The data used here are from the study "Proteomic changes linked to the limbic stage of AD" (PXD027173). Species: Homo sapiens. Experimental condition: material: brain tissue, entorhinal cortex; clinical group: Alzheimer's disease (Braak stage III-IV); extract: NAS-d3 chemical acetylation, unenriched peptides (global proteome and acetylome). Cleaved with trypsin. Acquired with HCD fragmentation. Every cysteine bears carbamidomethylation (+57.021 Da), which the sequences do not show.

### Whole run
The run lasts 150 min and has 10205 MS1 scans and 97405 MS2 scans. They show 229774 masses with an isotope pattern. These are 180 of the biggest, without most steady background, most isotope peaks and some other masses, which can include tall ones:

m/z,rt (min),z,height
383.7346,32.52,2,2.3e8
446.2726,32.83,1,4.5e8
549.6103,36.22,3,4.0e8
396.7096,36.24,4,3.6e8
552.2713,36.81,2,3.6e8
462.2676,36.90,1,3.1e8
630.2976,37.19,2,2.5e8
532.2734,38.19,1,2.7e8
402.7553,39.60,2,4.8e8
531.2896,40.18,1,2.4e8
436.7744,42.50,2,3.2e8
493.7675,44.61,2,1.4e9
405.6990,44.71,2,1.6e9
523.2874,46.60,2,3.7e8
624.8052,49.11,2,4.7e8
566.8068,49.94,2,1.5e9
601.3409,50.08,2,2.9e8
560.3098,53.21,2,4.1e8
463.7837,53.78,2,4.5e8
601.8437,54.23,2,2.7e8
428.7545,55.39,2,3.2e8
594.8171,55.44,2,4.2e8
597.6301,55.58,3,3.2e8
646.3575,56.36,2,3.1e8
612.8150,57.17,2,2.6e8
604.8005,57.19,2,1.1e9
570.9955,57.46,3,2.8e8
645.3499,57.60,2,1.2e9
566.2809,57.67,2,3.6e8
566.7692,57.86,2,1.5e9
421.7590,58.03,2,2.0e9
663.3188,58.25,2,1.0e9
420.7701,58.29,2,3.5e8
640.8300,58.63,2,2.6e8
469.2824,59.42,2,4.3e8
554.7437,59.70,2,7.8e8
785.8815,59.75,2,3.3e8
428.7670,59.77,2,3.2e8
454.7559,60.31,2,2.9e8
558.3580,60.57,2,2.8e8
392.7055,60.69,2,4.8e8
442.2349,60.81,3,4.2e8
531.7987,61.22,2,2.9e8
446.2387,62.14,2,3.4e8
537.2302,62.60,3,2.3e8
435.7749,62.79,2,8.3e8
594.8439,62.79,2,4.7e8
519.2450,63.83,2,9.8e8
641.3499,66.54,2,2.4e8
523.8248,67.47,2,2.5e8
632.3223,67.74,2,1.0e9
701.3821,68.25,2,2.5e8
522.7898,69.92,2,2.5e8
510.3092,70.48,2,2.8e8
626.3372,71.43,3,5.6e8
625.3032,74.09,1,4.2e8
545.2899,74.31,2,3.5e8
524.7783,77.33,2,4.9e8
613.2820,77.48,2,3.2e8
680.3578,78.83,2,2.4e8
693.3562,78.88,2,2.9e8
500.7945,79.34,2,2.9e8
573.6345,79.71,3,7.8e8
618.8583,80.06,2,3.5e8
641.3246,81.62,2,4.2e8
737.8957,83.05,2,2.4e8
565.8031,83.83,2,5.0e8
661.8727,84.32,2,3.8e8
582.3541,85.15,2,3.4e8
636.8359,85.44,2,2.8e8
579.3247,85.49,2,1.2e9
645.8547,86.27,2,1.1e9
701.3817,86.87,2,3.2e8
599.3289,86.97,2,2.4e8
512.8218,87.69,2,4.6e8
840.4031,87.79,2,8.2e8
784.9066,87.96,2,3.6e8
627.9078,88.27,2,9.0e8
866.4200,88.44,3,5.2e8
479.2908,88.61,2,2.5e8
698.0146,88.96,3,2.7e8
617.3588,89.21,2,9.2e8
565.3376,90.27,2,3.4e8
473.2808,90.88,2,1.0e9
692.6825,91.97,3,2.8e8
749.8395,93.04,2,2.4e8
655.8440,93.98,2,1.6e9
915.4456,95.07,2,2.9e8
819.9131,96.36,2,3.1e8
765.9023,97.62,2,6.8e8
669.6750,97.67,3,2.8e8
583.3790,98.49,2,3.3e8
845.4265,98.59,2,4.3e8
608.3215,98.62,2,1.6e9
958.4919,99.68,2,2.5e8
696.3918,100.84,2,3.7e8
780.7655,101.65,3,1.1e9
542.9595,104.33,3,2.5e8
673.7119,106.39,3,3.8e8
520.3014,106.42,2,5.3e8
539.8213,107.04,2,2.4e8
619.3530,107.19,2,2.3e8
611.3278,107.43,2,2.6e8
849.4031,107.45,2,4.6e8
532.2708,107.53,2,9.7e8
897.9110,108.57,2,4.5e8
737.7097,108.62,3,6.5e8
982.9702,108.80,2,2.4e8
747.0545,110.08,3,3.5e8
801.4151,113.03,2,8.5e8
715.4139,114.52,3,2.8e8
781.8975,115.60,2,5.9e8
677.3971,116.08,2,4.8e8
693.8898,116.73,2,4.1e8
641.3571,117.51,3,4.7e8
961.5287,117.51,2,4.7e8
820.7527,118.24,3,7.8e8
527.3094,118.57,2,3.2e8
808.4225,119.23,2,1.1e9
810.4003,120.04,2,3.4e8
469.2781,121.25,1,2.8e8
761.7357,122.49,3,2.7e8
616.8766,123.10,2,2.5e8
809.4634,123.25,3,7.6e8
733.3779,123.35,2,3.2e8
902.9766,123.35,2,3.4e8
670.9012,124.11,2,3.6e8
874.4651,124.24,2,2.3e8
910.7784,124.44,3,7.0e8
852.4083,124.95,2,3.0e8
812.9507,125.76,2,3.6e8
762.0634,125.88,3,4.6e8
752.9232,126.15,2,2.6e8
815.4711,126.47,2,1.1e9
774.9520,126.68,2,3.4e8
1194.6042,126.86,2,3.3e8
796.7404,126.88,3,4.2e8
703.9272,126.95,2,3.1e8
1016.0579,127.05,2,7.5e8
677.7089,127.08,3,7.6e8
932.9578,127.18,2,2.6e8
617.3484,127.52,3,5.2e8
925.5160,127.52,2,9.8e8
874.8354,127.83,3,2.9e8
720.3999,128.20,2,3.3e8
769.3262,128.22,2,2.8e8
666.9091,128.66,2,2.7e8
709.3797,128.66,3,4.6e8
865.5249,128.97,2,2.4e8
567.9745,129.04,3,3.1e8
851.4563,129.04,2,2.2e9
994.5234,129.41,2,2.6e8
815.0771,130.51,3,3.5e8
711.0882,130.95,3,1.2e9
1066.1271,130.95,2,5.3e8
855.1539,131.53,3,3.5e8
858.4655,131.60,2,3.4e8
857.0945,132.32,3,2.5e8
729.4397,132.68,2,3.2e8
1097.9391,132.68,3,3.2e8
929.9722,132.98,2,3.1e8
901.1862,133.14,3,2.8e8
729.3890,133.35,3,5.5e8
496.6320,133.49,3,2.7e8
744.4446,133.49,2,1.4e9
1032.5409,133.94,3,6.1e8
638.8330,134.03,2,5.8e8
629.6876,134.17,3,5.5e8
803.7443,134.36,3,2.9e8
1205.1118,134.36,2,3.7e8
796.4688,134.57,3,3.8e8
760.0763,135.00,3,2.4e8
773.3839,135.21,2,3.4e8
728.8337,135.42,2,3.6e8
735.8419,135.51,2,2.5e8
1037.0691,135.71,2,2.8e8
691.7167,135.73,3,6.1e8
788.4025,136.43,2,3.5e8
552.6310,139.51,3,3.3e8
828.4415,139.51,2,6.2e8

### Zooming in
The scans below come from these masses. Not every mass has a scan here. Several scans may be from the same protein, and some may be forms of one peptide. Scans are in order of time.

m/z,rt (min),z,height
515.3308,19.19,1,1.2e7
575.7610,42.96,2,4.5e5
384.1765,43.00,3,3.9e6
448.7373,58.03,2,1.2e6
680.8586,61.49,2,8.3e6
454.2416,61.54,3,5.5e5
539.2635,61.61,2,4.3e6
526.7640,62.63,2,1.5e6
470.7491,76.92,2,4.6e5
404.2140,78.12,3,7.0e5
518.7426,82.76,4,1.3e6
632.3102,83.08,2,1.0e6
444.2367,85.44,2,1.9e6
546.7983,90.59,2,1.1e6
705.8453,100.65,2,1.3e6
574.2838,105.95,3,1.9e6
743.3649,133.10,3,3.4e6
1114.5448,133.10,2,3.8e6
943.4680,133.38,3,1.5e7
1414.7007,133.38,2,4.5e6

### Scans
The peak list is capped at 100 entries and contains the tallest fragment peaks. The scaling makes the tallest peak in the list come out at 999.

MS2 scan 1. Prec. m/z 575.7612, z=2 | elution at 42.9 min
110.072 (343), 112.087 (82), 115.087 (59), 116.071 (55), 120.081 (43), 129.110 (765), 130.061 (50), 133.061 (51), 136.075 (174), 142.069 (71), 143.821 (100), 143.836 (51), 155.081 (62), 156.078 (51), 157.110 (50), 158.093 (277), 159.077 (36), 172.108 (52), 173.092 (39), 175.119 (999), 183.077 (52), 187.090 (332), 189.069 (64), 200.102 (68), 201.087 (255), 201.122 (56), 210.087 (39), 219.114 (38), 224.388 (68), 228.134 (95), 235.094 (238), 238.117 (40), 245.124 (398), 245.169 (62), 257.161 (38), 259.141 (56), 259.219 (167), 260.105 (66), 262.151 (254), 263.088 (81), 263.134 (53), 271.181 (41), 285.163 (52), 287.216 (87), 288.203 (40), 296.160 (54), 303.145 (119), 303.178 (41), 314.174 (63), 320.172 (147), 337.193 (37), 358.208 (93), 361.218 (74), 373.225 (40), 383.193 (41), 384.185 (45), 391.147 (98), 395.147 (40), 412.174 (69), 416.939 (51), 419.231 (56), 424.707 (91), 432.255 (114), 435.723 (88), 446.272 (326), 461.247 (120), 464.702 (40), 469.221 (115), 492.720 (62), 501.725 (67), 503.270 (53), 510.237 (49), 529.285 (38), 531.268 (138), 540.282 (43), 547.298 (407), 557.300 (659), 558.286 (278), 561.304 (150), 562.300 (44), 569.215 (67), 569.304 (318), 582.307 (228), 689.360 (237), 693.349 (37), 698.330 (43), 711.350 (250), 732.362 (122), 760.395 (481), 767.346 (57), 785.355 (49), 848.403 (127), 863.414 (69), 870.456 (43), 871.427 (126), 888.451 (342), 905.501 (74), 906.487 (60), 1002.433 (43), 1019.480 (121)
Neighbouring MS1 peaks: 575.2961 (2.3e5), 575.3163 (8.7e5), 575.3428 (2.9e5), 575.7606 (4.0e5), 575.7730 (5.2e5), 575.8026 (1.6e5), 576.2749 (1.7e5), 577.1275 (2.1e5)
Peaks accounted for:
| m/z | ion |
|---|---|
| 175.12 | y1 +R |
| 469.22 | y3 +YM |
| 582.31 | y4 +L |
| 711.35 | y5 +E |
| 848.40 | y6 +H |
| 424.71 | y6²⁺ |
| 1019.48 | y8 +GN |
| 510.24 | y8²⁺ |
| 189.07 | b2 +MG |
| 569.22 | b5 +NHE |
| 157.11 | y1-H2O |
| 158.09 | y1-NH3 |
| 501.73 | y8-NH3²⁺ |
| 110.07 | imm(H) |
| 112.09 | imm(R-NH3) |
| 136.08 | imm(Y) |
Candidate: MGNHELYMR, probability 0.99

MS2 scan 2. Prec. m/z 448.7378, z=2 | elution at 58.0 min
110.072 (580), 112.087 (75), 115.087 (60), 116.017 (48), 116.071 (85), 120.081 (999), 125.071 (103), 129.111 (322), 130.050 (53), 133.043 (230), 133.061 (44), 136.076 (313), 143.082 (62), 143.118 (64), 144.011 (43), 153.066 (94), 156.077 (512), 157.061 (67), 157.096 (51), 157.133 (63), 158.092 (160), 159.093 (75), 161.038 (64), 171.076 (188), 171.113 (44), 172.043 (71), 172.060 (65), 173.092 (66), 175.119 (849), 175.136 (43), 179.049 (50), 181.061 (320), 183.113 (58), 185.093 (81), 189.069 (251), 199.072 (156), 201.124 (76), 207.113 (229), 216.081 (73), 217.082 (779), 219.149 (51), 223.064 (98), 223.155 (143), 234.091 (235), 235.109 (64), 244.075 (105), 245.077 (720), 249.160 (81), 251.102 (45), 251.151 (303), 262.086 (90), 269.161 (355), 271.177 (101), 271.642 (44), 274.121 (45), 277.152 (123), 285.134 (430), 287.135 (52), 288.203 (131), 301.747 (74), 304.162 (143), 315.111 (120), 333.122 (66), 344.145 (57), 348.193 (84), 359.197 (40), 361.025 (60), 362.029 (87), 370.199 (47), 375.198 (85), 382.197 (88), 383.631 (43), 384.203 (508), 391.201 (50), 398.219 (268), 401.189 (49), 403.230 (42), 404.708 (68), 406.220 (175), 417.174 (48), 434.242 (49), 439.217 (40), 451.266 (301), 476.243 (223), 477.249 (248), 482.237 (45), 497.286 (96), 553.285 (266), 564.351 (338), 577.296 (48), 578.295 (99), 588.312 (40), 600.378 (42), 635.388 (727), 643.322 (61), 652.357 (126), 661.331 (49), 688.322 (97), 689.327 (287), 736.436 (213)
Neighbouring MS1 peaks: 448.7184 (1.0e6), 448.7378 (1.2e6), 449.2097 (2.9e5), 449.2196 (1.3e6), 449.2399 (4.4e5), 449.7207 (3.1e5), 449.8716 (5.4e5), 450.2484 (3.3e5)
Peaks accounted for:
| m/z | ion |
|---|---|
| 175.12 | y1 +R |
| 288.20 | y2 +L |
| 451.27 | y3 +Y |
| 564.35 | y4 +L |
| 635.39 | y5 +A |
| 736.44 | y6 +T |
| 262.09 | b2 +CT |
| 333.12 | b3 +A |
| 158.09 | y1-NH3 |
| 271.18 | y2-NH3 |
| 434.24 | y3-NH3 |
| 244.08 | b2-H2O |
| 315.11 | b3-H2O |
| 133.04 | a1 |
| 234.09 | a2 |
| 348.19 | ALY internal |
| 112.09 | imm(R-NH3) |
| 136.08 | imm(Y) |
Candidate: CTALYLR, probability 0.99

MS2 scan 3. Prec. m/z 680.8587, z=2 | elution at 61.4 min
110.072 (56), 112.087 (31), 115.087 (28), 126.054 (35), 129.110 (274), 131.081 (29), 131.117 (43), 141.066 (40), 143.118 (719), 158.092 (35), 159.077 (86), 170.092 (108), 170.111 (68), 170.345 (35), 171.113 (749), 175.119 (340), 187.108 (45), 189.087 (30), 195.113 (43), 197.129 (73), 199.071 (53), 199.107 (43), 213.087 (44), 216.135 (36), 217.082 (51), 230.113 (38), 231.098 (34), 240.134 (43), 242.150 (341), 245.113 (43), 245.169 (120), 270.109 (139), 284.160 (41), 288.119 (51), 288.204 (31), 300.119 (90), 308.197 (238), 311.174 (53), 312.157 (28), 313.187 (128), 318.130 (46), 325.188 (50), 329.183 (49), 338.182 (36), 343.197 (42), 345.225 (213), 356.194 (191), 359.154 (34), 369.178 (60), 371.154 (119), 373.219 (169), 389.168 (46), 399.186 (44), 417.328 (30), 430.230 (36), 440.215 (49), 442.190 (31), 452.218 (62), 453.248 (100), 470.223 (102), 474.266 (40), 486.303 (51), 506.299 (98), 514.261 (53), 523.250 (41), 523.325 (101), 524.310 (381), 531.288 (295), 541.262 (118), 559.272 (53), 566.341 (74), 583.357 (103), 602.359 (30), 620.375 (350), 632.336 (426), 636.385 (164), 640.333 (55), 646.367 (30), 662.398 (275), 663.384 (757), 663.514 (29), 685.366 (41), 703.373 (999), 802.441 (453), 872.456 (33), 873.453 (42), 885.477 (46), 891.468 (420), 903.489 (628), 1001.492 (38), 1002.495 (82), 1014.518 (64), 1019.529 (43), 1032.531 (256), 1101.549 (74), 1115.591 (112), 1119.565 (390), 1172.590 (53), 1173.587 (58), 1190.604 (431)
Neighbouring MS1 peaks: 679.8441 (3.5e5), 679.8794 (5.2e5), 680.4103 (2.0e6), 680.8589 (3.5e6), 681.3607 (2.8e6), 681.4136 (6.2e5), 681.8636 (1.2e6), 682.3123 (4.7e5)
Peaks accounted for:
| m/z | ion |
|---|---|
| 175.12 | y1 +R |
| 288.20 | y2 +L |
| 345.23 | y3 +G |
| 474.27 | y4 +E |
| 531.29 | y5 +G |
| 632.34 | y6 +T |
| 703.37 | y7 +A |
| 802.44 | y8 +V |
| 903.49 | y9 +T |
| 1032.53 | y10 +E |
| 1119.57 | y11 +S |
| 1190.60 | y12 +A |
| 171.11 | b2 +AV |
| 242.15 | b3 +A |
| 329.18 | b4 +S |
| 559.27 | b6 +ET |
| 158.09 | y1-NH3 |
| 514.26 | y5-NH3 |
| 685.37 | y7-H2O |
| 885.48 | y9-H2O |
| 1014.52 | y10-H2O |
| 1101.55 | y11-H2O |
| 1172.59 | y12-H2O |
| 311.17 | b4-H2O |
| 440.22 | b5-H2O |
| 541.26 | b6-H2O |
| 640.33 | b7-H2O |
| 143.12 | a2 |
| 131.08 | AS-CO internal |
| 141.07 | AS-H2O internal |
| 159.08 | AS internal |
| 189.09 | SE-CO internal |
| 199.07 | SE-H2O internal |
| 213.09 | ET-H2O internal |
| 217.08 | SE internal |
| 230.11 | ATG internal |
| 231.10 | ET internal |
| 270.11 | ASE-H2O internal |
| 288.12 | ASE internal |
| 300.12 | SET-H2O internal |
| 318.13 | SET internal |
| 359.15 | ATGE internal |
| 389.17 | ASET internal |
| 112.09 | imm(R-NH3) |
| 1173.59 | y12-H2O M+1 |
Candidate: AVASETVATGEGLR, probability 0.99

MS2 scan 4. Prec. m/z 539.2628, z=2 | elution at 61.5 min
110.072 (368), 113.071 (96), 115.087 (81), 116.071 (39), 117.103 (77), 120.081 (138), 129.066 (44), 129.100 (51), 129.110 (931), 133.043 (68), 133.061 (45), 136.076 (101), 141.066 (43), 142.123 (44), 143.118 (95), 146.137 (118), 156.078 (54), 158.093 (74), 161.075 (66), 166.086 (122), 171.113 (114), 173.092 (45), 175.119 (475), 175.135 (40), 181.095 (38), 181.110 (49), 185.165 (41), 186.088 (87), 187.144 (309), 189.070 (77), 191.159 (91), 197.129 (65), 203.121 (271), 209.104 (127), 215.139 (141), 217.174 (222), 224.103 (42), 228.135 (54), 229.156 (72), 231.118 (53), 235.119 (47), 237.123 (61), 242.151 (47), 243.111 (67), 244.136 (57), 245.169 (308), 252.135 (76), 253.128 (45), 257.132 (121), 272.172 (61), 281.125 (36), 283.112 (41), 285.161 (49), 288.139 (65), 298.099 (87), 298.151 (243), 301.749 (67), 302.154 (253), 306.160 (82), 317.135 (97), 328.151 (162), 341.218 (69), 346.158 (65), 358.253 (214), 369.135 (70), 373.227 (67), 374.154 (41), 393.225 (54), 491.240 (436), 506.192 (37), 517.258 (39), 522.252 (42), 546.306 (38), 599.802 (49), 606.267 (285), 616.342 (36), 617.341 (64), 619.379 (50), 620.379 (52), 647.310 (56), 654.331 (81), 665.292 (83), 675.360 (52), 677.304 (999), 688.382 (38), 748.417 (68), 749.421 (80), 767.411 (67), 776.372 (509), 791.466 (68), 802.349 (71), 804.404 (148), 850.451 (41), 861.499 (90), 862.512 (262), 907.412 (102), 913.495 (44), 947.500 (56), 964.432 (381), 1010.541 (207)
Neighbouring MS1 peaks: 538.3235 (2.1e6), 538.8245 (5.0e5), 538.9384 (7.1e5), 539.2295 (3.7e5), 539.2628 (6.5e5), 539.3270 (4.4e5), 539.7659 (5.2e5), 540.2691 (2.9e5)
Peaks accounted for:
| m/z | ion |
|---|---|
| 175.12 | y1 +R |
| 491.24 | y4 +CGV |
| 606.27 | y5 +D |
| 677.30 | y6 +A |
| 776.37 | y7 +V |
| 907.41 | y8 +M |
| 964.43 | y9 +G |
| 171.11 | b2 +LG |
| 302.15 | b3 +M |
| 158.09 | y1-NH3 |
| 143.12 | a2 |
| 288.14 | GMV internal |
| 133.04 | imm(C(cam)) |
Candidate: LGMVADCGVR, probability 0.99

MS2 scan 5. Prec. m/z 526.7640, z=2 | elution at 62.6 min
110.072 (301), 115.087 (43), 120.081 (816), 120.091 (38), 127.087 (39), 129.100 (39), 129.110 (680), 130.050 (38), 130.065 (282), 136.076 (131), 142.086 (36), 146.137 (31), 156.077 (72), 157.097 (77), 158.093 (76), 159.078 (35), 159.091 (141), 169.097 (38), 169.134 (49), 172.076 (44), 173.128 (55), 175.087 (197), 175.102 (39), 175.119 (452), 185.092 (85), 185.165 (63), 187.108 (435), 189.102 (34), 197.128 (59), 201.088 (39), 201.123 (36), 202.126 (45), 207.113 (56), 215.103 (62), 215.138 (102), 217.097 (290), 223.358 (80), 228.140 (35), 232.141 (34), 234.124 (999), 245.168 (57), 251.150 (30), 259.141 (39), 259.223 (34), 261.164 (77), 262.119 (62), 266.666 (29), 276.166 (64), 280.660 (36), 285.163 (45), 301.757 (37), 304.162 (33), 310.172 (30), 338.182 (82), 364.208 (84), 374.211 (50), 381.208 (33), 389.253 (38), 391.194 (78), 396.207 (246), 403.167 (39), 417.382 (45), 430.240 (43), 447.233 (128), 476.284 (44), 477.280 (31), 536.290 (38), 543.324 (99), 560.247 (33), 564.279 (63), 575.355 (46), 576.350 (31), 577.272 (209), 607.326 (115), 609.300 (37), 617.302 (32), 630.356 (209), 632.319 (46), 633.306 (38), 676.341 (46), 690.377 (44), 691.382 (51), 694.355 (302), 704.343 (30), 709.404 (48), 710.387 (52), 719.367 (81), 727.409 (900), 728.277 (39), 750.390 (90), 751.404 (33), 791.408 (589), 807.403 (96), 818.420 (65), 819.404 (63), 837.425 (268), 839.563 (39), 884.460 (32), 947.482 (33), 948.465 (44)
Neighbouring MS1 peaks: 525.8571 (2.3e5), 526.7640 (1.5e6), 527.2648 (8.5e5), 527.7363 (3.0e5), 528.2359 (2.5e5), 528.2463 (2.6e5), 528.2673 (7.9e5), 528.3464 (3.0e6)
Peaks accounted for:
| m/z | ion |
|---|---|
| 175.12 | y1 +R |
| 276.17 | y2 +T |
| 389.25 | y3 +I |
| 536.29 | y4 +M(+15.99) |
| 607.33 | y5 +A |
| 304.16 | y5²⁺ |
| 694.36 | y6 +S |
| 791.41 | y7 +P |
| 396.21 | y7²⁺ |
| 262.12 | b2 +NF |
| 158.09 | y1-NH3 |
| 259.14 | y2-NH3 |
| 543.32 | y5-CH4SO |
| 630.36 | y6-CH4SO |
| 676.34 | y6-H2O |
| 727.41 | y7-CH4SO |
| 364.21 | y7-CH4SO²⁺ |
| 234.12 | a2 |
| 403.17 | PSAM(+15.99) internal |
| 120.08 | imm(F) |
Candidate: NFPSAM(+15.99)ITR, probability 0.99

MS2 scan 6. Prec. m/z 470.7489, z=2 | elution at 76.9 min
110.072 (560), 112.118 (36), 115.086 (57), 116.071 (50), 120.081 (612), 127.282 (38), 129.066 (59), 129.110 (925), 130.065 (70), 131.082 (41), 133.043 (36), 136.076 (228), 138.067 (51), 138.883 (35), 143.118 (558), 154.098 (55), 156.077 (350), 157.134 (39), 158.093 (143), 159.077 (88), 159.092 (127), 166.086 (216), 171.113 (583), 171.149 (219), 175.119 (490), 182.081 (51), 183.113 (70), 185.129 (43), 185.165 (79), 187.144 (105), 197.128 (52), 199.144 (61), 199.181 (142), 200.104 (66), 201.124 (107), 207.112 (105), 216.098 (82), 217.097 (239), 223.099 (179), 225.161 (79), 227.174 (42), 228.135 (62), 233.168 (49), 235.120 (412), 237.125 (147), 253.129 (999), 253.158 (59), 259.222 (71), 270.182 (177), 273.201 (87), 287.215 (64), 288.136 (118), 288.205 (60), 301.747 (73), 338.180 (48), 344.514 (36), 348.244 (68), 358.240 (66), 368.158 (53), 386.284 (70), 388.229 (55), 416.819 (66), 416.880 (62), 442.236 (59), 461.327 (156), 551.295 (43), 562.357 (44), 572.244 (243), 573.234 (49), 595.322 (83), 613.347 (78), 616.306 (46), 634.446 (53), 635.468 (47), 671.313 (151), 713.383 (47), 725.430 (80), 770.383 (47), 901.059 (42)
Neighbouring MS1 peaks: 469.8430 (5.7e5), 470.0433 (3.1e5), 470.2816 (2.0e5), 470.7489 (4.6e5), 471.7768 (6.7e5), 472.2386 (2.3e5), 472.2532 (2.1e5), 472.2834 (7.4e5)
Peaks accounted for:
| m/z | ion |
|---|---|
| 156.08 | y1 +H |
| 253.13 | y2 +P |
| 368.16 | y3 +D |
| 572.24 | y5 +GF |
| 671.31 | y6 +V |
| 770.38 | y7 +V |
| 171.11 | b2 +AV |
| 270.18 | b3 +V |
| 138.07 | y1-H2O |
| 235.12 | y2-H2O |
| 143.12 | a2 |
| 110.07 | imm(H) |
| 120.08 | imm(F) |
Candidate: AVVVGFDPH, probability 0.99

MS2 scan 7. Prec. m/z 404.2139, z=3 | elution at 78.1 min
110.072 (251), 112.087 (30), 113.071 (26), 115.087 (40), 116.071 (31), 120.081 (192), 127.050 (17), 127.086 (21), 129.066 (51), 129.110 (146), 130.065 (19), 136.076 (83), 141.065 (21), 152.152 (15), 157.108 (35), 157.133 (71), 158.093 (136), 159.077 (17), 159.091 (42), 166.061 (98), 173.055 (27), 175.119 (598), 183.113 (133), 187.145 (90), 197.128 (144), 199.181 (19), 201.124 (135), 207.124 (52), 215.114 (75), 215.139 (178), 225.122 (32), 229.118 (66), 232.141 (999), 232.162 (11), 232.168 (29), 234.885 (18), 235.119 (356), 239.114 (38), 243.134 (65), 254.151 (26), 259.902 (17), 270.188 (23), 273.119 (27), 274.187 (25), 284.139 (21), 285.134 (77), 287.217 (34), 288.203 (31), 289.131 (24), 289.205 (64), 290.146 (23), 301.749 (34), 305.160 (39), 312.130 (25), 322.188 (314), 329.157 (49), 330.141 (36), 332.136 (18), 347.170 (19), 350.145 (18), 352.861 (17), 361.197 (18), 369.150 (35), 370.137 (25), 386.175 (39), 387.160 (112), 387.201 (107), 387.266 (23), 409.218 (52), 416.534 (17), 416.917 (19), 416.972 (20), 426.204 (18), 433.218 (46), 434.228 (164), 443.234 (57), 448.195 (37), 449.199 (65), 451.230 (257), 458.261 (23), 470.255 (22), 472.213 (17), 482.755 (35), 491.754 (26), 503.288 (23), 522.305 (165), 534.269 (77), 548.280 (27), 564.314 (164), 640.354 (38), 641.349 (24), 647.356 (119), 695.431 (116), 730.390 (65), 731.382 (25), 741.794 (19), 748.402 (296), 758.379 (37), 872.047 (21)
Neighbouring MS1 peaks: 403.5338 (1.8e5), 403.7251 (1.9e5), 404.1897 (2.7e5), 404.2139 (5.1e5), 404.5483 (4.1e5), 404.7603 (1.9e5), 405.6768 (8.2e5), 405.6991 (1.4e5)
Peaks accounted for:
| m/z | ion |
|---|---|
| 175.12 | y1 +R |
| 534.27 | y4 +EVM |
| 647.36 | y5 +L |
| 748.40 | y6 +T |
| 443.23 | y7²⁺ +H |
| 229.12 | b2 +LD |
| 157.11 | y1-H2O |
| 158.09 | y1-NH3 |
| 289.13 | y2-NH3 |
| 730.39 | y6-H2O |
| 434.23 | y7-H2O²⁺ |
| 482.76 | y8-H2O²⁺ |
| 201.12 | a2 |
| 350.15 | DPH internal |
| 110.07 | imm(H) |
| 112.09 | imm(R-NH3) |
Candidate: LDPHTLEVMR, probability 0.90

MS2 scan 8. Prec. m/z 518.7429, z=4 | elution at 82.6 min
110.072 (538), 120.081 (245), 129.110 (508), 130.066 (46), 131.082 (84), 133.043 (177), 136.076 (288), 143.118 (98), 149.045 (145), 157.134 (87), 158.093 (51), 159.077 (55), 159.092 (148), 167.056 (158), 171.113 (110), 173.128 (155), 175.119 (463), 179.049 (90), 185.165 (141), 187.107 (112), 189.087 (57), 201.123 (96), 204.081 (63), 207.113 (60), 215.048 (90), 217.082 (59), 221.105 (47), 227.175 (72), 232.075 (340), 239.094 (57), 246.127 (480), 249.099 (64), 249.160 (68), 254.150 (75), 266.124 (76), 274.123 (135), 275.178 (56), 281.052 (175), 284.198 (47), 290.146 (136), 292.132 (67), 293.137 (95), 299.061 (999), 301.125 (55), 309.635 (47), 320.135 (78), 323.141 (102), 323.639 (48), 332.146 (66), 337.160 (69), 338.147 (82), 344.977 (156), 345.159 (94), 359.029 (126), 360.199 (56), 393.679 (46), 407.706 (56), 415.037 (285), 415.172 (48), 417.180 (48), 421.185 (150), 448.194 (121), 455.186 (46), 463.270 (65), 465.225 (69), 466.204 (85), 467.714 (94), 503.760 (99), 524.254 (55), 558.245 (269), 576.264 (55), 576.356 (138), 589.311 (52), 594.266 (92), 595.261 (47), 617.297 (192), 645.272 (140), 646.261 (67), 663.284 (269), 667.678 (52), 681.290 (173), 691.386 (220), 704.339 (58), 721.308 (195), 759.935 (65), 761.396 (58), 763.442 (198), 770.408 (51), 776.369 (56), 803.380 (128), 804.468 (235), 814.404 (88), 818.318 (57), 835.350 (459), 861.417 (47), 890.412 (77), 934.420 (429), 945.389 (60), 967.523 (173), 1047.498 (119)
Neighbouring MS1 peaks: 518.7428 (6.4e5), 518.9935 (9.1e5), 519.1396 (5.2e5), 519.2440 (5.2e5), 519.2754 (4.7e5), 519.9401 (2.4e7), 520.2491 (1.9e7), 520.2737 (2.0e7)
Peaks accounted for:
| m/z | ion |
|---|---|
| 175.12 | y1 +R |
| 290.15 | y2 +D |
| 421.19 | y3 +M |
| 558.25 | y4 +H |
| 721.31 | y5 +Y |
| 835.35 | y6 +N |
| 934.42 | y7 +V |
| 467.71 | y7²⁺ |
| 1047.50 | y8 +I |
| 524.25 | y8²⁺ |
| 338.15 | b3 +EAH |
| 466.20 | b4 +Q |
| 594.27 | b5 +Q |
| 681.29 | b6 +S |
| 158.09 | y1-NH3 |
| 818.32 | y6-NH3 |
| 595.26 | y9-H2O²⁺ |
| 320.14 | b3-H2O |
| 448.19 | b4-H2O |
| 663.28 | b6-H2O |
| 332.15 | b6-H2O²⁺ |
| 776.37 | b7-H2O |
| 337.16 | AHQ internal |
| 345.16 | LAC internal |
| 415.17 | NYH internal |
| 110.07 | imm(H) |
| 133.04 | imm(C(cam)) |
| 136.08 | imm(Y) |
Candidate: EAHQQSLACIVNYHMDR, probability 0.99

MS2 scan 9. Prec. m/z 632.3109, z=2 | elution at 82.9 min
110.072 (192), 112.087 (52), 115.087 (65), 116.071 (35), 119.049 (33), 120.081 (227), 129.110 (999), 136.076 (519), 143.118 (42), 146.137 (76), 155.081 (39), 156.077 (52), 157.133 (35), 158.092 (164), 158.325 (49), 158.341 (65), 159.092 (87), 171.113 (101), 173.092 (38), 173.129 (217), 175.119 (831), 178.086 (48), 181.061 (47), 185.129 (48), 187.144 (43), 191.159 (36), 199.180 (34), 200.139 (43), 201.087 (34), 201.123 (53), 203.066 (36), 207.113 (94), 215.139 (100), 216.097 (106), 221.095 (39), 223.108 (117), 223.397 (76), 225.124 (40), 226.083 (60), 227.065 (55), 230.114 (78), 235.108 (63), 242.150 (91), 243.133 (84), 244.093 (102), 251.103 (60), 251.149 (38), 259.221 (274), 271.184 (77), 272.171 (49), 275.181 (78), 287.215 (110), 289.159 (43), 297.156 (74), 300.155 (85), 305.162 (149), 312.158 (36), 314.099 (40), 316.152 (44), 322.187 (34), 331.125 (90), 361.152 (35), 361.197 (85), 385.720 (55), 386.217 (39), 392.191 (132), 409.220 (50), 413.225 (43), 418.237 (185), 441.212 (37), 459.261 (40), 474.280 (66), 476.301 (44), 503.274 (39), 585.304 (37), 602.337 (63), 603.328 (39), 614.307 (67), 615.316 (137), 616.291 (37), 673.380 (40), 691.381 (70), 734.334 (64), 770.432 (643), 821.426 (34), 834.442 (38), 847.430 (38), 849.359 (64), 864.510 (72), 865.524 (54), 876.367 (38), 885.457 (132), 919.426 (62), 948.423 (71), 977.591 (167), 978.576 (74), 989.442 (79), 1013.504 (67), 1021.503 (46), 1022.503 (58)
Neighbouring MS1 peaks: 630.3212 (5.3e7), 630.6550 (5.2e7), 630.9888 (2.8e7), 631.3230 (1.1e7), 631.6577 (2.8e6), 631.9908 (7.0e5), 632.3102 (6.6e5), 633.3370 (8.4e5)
Peaks accounted for:
| m/z | ion |
|---|---|
| 175.12 | y1 +R |
| 361.20 | y2 +W |
| 474.28 | y3 +I |
| 602.34 | y4 +Q |
| 673.38 | y5 +A |
| 770.43 | y6 +P |
| 385.72 | y6²⁺ |
| 885.46 | y7 +D |
| 1013.50 | y8 +Q |
| 251.10 | b2 +YS |
| 158.09 | y1-NH3 |
| 361.15 | b3-H2O |
| 223.11 | a2 |
| 297.16 | PAQ internal |
| 331.13 | SQD internal |
| 112.09 | imm(R-NH3) |
| 136.08 | imm(Y) |
| 159.09 | imm(W) |
Candidate: YSQDPAQIWR, probability 0.99

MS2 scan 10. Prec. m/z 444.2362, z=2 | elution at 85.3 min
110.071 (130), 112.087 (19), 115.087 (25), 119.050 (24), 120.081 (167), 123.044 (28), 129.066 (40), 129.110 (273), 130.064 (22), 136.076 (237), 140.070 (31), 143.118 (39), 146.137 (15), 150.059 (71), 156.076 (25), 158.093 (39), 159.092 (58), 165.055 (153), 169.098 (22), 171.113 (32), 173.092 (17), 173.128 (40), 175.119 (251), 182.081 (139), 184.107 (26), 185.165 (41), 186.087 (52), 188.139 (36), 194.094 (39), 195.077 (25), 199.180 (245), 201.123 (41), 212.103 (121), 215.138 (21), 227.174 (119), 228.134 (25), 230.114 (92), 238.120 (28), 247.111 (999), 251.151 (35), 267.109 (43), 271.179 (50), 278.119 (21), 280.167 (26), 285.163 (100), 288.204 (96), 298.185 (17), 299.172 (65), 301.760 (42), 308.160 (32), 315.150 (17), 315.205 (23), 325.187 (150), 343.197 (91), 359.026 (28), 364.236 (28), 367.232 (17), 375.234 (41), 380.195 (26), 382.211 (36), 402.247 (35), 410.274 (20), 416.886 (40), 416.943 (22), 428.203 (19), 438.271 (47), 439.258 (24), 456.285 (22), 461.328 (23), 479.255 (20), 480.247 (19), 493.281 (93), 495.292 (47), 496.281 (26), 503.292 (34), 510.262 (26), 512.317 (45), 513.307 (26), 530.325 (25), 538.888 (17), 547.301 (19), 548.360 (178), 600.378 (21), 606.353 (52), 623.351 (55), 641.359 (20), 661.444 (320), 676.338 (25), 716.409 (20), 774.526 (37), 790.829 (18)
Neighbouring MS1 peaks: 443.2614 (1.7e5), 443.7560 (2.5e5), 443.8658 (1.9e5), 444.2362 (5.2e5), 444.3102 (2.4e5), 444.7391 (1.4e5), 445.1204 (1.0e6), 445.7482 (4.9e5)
Peaks accounted for:
| m/z | ion |
|---|---|
| 150.06 | y1 +M |
| 247.11 | y2 +P |
| 230.11 | b2 +QT |
| 343.20 | b3 +I |
| 456.29 | b4 +I |
| 513.31 | b5 +G |
| 641.36 | b6 +Q |
| 212.10 | b2-H2O |
| 325.19 | b3-H2O |
| 438.27 | b4-H2O |
| 439.26 | b4-NH3 |
| 495.29 | b5-H2O |
| 496.28 | b5-NH3 |
| 623.35 | b6-H2O |
| 315.21 | a3 |
| 299.17 | IGQ internal |
Candidate: QTIIGQPM, probability 0.99

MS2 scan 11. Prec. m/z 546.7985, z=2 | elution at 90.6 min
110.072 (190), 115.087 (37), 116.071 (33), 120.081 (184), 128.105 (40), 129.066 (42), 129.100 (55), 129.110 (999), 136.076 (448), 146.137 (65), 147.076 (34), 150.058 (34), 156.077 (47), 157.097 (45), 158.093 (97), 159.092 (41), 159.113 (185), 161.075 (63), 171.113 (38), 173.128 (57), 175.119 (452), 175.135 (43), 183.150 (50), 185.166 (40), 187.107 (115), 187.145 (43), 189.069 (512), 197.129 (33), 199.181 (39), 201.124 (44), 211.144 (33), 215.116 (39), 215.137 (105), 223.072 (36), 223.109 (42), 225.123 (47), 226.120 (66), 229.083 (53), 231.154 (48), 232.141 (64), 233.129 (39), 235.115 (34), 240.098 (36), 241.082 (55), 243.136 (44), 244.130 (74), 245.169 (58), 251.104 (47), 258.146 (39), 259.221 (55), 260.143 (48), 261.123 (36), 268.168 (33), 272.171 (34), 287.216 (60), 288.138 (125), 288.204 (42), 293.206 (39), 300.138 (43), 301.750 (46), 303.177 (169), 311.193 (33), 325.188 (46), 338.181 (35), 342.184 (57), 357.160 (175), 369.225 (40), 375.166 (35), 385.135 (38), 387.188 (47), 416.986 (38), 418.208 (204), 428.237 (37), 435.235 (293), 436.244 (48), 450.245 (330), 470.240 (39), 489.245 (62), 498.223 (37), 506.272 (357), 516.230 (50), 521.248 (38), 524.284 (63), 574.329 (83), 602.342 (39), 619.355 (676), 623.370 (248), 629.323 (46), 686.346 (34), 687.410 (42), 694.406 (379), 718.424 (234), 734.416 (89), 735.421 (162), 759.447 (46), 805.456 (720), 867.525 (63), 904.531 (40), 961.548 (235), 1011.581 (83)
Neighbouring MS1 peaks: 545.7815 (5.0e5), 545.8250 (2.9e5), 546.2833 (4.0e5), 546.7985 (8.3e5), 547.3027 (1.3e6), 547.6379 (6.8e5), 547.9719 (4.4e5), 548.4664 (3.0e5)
Peaks accounted for:
| m/z | ion |
|---|---|
| 175.12 | y1 +R |
| 338.18 | y2 +Y |
| 435.24 | y3 +P |
| 506.27 | y4 +A |
| 619.36 | y5 +L |
| 718.42 | y6 +V |
| 805.46 | y7 +S |
| 904.53 | y8 +V |
| 961.55 | y9 +G |
| 189.07 | b2 +MG |
| 288.14 | b3 +V |
| 375.17 | b4 +S |
| 158.09 | y1-NH3 |
| 418.21 | y3-NH3 |
| 489.25 | y4-NH3 |
| 357.16 | b4-H2O |
| 161.08 | a2 |
| 260.14 | a3 |
| 157.10 | GV internal |
| 159.11 | VS-CO internal |
| 187.11 | VS internal |
| 226.12 | GVS-H2O internal |
| 233.13 | PY-CO internal |
| 244.13 | GVS internal |
| 261.12 | PY internal |
| 136.08 | imm(Y) |
Candidate: MGVSVLAPYR, probability 0.99

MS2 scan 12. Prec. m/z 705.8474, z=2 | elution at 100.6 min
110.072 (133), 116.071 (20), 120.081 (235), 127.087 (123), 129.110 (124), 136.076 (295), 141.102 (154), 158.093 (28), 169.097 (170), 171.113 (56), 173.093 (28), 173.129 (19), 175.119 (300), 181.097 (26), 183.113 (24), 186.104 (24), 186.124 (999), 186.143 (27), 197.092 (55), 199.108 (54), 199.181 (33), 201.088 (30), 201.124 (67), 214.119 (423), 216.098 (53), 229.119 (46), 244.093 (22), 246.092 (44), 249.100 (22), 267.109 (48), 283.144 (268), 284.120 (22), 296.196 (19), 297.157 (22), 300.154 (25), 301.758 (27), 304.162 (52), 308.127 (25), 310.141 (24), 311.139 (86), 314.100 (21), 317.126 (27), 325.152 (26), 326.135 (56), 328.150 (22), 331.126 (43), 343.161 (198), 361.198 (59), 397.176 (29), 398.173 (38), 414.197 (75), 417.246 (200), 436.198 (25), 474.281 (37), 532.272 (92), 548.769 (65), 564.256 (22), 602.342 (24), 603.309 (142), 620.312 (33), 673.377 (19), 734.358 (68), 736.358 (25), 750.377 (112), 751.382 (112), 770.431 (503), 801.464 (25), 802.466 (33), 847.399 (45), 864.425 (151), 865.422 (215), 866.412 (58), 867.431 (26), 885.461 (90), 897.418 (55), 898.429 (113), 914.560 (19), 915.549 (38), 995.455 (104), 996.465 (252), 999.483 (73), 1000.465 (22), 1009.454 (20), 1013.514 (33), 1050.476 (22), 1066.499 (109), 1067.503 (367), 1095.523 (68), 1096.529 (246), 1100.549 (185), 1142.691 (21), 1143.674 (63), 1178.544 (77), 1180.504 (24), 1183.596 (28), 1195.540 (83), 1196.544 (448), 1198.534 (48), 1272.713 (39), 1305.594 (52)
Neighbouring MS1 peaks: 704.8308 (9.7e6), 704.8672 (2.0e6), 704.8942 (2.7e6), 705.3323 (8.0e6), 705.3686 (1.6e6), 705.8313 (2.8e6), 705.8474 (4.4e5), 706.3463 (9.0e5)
Relative to scan 9, the neutral mass is about 147.07 Da heavier. The peaks in common include that scan's y1, y2, y3, y4, y5, y6, y7 and y8. Moved by the same mass: that scan's b2 to 398.17 (b3 here).
Peaks accounted for:
| m/z | ion |
|---|---|
| 175.12 | y1 +R |
| 361.20 | y2 +W |
| 474.28 | y3 +I |
| 602.34 | y4 +Q |
| 673.38 | y5 +A |
| 770.43 | y6 +P |
| 885.46 | y7 +D |
| 1013.51 | y8 +Q |
| 1100.55 | y9 +S |
| 311.14 | b2 +FY |
| 398.17 | b3 +S |
| 158.09 | y1-NH3 |
| 283.14 | a2 |
| 297.16 | PAQ internal |
| 331.13 | SQD internal |
| 120.08 | imm(F) |
| 136.08 | imm(Y) |
Candidate: FYSQDPAQIWR, probability 0.99

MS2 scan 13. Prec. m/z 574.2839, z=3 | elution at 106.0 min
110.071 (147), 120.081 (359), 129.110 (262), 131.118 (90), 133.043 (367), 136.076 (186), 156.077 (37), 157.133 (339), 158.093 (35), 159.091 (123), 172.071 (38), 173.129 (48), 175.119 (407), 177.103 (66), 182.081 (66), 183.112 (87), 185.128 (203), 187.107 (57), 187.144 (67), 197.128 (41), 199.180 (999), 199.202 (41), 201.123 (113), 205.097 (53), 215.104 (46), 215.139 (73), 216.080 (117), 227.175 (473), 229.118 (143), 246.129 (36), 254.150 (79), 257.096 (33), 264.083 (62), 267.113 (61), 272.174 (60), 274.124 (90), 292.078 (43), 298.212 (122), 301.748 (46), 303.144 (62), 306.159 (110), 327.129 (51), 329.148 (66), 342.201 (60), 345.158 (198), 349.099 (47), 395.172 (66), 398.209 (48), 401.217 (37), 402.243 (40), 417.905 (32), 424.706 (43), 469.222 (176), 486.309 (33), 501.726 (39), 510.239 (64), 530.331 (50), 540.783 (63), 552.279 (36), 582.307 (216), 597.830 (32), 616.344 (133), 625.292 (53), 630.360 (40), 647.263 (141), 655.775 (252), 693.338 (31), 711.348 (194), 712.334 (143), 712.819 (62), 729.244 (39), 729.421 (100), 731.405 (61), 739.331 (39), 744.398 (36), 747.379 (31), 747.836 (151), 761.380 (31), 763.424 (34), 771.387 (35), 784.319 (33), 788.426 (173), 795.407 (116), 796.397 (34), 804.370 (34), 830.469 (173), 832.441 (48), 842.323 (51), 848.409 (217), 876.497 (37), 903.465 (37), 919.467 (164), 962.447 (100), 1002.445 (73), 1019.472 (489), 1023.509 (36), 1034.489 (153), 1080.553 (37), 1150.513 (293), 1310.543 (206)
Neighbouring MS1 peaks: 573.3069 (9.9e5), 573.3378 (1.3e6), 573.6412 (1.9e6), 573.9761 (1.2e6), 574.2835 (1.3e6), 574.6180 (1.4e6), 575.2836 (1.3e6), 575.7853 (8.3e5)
Compared with scan 1, the neutral mass is about 570.32 Da heavier. Recurring here: scan 1's y1, y3, y4, y5, y6, y6²⁺, y8 and y8²⁺.
Peaks accounted for:
| m/z | ion |
|---|---|
| 175.12 | y1 +R |
| 306.16 | y2 +M |
| 469.22 | y3 +Y |
| 582.31 | y4 +L |
| 711.35 | y5 +E |
| 848.41 | y6 +H |
| 424.71 | y6²⁺ |
| 962.45 | y7 +N |
| 1019.47 | y8 +G |
| 510.24 | y8²⁺ |
| 1150.51 | y9 +M |
| 1310.54 | y10 +C |
| 655.78 | y10²⁺ |
| 747.84 | y12²⁺ +AL |
| 804.37 | y13²⁺ +L |
| 227.18 | b2 +IL |
| 298.21 | b3 +A |
| 158.09 | y1-NH3 |
| 693.34 | y5-H2O |
| 1002.45 | y8-NH3 |
| 501.73 | y8-NH3²⁺ |
| 647.26 | y10-NH3²⁺ |
| 199.18 | a2 |
| 157.13 | LA-CO internal |
| 172.07 | GN internal |
| 185.13 | LA internal |
| 246.13 | LC-CO internal |
| 264.08 | CM-CO internal |
| 274.12 | LC internal |
| 292.08 | CM internal |
| 345.16 | ALC internal |
| 349.10 | CMG internal |
| 110.07 | imm(H) |
| 133.04 | imm(C(cam)) |
| 136.08 | imm(Y) |
Candidate: ILALCMGNHELYMR, probability 0.99

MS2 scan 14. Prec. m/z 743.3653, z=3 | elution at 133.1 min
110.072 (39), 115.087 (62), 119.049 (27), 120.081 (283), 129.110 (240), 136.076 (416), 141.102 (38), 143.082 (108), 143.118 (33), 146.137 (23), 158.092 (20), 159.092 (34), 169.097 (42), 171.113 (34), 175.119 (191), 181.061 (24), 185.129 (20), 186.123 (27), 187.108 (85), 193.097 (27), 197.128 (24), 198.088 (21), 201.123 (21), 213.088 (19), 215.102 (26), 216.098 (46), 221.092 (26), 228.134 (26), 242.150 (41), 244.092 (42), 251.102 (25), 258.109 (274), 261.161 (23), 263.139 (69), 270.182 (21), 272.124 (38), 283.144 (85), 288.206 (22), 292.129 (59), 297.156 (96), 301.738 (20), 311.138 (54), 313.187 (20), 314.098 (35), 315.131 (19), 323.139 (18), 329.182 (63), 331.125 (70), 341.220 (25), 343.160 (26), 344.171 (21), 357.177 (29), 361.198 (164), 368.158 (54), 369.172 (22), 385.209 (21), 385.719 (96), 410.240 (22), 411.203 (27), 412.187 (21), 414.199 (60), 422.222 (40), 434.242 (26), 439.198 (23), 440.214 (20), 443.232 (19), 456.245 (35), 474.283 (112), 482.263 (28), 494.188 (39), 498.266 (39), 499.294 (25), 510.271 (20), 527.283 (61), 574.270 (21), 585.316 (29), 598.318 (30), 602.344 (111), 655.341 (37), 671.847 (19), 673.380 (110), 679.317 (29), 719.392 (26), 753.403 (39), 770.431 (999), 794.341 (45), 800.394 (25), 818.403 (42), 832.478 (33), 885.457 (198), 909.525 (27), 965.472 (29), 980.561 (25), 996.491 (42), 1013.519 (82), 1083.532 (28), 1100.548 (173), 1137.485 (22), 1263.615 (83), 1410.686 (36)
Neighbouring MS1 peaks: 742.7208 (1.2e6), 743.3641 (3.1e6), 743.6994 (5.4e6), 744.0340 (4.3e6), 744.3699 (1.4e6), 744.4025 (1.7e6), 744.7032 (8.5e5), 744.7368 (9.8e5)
Compared with scan 12, this peptide measures about 817.39 Da heavier. Shared peaks include scan 12's y2, y3, y4, y5, y6, y7, y8 and y9.
Peaks accounted for:
| m/z | ion |
|---|---|
| 175.12 | y1 +R |
| 361.20 | y2 +W |
| 474.28 | y3 +I |
| 602.34 | y4 +Q |
| 673.38 | y5 +A |
| 770.43 | y6 +P |
| 385.72 | y6²⁺ |
| 885.46 | y7 +D |
| 443.23 | y7²⁺ |
| 1013.52 | y8 +Q |
| 1100.55 | y9 +S |
| 1263.62 | y10 +Y |
| 1410.69 | y11 +F |
| 143.08 | b2 +AA |
| 258.11 | b3 +D |
| 357.18 | b4 +V |
| 414.20 | b5 +G |
| 527.28 | b6 +L |
| 598.32 | b7 +A |
| 655.34 | b8 +G |
| 818.40 | b9 +Y |
| 965.47 | b10 +F |
| 158.09 | y1-NH3 |
| 344.17 | y2-NH3 |
| 585.32 | y4-NH3 |
| 753.40 | y6-NH3 |
| 996.49 | y8-NH3 |
| 800.39 | b9-H2O |
| 115.09 | a2 |
| 329.18 | a4 |
| 141.10 | PA-CO internal |
| 143.12 | GL-CO internal |
| 169.10 | PA internal |
| 171.11 | GL internal |
| 185.13 | LA internal |
| 187.11 | DV-CO internal |
| 193.10 | GY-CO internal |
| 198.09 | SQ-H2O internal |
| 213.09 | DP internal |
| 215.10 | DV internal |
| 216.10 | SQ internal |
| 221.09 | GY internal |
| 242.15 | QI internal |
| 244.09 | QD internal |
| 251.10 | YS internal |
| 270.18 | VGL internal |
| 272.12 | DVG internal |
| 283.14 | YF-CO internal |
| 292.13 | AGY internal |
| 297.16 | PAQ internal |
| 311.14 | YF internal |
| 313.19 | AQI internal |
| 331.13 | SQD internal |
| 341.22 | VGLA internal |
| 343.16 | ADVG internal |
| 368.16 | GYF internal |
| 385.21 | DVGL internal |
| 410.24 | PAQI internal |
| 439.20 | AGYF internal |
| 494.19 | YSQD internal |
| 120.08 | imm(F) |
| 136.08 | imm(Y) |
| 159.09 | imm(W) |
Candidate: AADVGLAGYFYSQDPAQIWR, probability 0.99

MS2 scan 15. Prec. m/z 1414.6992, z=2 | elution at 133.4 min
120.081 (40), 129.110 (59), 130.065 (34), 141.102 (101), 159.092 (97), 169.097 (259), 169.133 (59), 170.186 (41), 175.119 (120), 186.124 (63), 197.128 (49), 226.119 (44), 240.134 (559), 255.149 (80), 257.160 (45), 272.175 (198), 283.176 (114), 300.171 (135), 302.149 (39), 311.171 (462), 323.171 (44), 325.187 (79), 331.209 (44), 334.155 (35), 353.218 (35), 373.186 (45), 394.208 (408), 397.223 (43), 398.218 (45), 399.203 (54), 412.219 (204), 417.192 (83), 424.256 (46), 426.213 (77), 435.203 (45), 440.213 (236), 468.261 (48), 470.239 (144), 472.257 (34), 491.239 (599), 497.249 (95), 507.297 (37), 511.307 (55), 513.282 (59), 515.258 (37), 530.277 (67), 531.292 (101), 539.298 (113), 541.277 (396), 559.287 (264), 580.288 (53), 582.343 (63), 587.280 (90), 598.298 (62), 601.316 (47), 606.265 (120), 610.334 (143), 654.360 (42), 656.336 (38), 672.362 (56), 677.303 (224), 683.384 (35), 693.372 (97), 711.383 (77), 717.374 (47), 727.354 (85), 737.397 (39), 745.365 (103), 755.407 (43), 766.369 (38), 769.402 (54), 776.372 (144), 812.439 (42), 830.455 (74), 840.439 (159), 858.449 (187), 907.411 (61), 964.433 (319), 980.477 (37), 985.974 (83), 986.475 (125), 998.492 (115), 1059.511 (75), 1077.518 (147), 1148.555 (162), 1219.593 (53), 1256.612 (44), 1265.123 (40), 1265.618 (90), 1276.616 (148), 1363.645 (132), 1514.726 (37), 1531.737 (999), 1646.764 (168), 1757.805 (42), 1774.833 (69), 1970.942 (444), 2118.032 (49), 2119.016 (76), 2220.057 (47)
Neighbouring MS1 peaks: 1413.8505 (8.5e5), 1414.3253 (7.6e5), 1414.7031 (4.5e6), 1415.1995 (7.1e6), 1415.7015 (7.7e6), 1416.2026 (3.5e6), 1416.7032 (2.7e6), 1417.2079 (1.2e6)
Compared with scan 4, this peptide measures about 1750.87 Da heavier. The peaks in common include scan 4's y1, y4, y5, y6, y7, y8 and y9.
Peaks accounted for:
| m/z | ion |
|---|---|
| 175.12 | y1 +R |
| 331.21 | y3 +GV |
| 491.24 | y4 +C |
| 606.27 | y5 +D |
| 677.30 | y6 +A |
| 776.37 | y7 +V |
| 907.41 | y8 +M |
| 964.43 | y9 +G |
| 1077.52 | y10 +L |
| 1148.56 | y11 +A |
| 1219.59 | y12 +A |
| 1276.62 | y13 +G |
| 1363.65 | y14 +S |
| 1531.74 | y16 +PA |
| 766.37 | y16²⁺ |
| 1646.76 | y17 +D |
| 1774.83 | y18 +Q |
| 1970.94 | y20 +PV |
| 985.97 | y20²⁺ |
| 1059.51 | y21²⁺ +F |
| 1265.12 | y26²⁺ |
| 300.17 | b2 +WL |
| 397.22 | b3 +P |
| 468.26 | b4 +A |
| 539.30 | b5 +A |
| 610.33 | b6 +A |
| 711.38 | b7 +T |
| 858.45 | b8 +F |
| 257.16 | y2-NH3 |
| 1757.81 | y18-NH3 |
| 1256.61 | y26-NH3²⁺ |
| 693.37 | b7-H2O |
| 840.44 | b8-H2O |
| 272.18 | a2 |
| 582.34 | a6 |
| 683.38 | a7 |
| 830.46 | a8 |
| 141.10 | PA-CO internal |
| 169.10 | PA internal |
| 169.13 | PV-CO internal |
| 197.13 | PV internal |
| 240.13 | PAA internal |
| 311.17 | PAAA internal |
| 325.19 | PVQ internal |
| 353.22 | LPAA internal |
| 412.22 | PAAAT internal |
| 440.21 | PVQD internal |
| 472.26 | FPVQ internal |
| 559.29 | PAAATF internal |
| 120.08 | imm(F) |
| 159.09 | imm(W) |
| 986.48 | y20²⁺ M+1 |
| 1265.62 | y26²⁺ M+1 |
Candidate: WLPAAATFPVQDPASGAALGMVADCGVR, probability 0.99

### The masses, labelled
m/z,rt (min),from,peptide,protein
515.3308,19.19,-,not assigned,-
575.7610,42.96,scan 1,MGNHELYMR,MSN (or a close relative)
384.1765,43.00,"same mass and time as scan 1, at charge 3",MGNHELYMR,MSN (or a close relative)
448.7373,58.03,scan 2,CTALYLR,PGP
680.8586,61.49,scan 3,AVASETVATGEGLR,TRIM2
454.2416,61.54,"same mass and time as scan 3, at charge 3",AVASETVATGEGLR,TRIM2
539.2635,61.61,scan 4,LGMVADCGVR,ALDH5A1
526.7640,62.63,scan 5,NFPSAM(+15.99)ITR,ALDH5A1
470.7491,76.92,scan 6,AVVVGFDPH,PGP
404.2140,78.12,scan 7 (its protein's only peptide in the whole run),LDPHTLEVMR,OLFM2 (rests on one peptide)
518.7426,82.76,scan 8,EAHQQSLACIVNYHMDR,NECTIN1
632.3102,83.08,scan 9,YSQDPAQIWR,ALDH5A1
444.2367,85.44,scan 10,QTIIGQPM,TRIM2
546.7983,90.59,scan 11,MGVSVLAPYR,NECTIN1
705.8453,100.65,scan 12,FYSQDPAQIWR,ALDH5A1
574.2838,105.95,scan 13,ILALCMGNHELYMR,MSN (or a close relative)
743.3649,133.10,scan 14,AADVGLAGYFYSQDPAQIWR,ALDH5A1
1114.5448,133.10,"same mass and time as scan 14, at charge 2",AADVGLAGYFYSQDPAQIWR,ALDH5A1
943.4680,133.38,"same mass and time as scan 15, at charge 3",WLPAAATFPVQDPASGAALGMVADCGVR,ALDH5A1
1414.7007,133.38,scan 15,WLPAAATFPVQDPASGAALGMVADCGVR,ALDH5A1

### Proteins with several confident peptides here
- Scans 1 and 13: 2 peptides of Moesin (MSN, P26038). These scans cover residues 280-293 of its 577 residues. Each could also come from a close relative.
- Scans 2 and 6: 2 peptides of Glycerol-3-phosphate phosphatase (PGP, A6NDG6). These scans cover residues 104-110 and 167-175 of its 321 residues.
- Scans 3 and 10: 2 peptides of Tripartite motif-containing protein 2 (TRIM2, Q9C040). These scans cover residues 323-344 of its 744 residues.
- Scans 4, 5, 9, 12, 14 and 15: 6 peptides of Succinate-semialdehyde dehydrogenase, mitochondrial (ALDH5A1, P51649). These scans cover residues 69-96, 205-213 and 461-480 of its 535 residues.
- Scans 8 and 11: 2 peptides of Nectin-1 (NECTIN1, Q15223). These scans cover residues 85-94 and 218-234 of its 517 residues.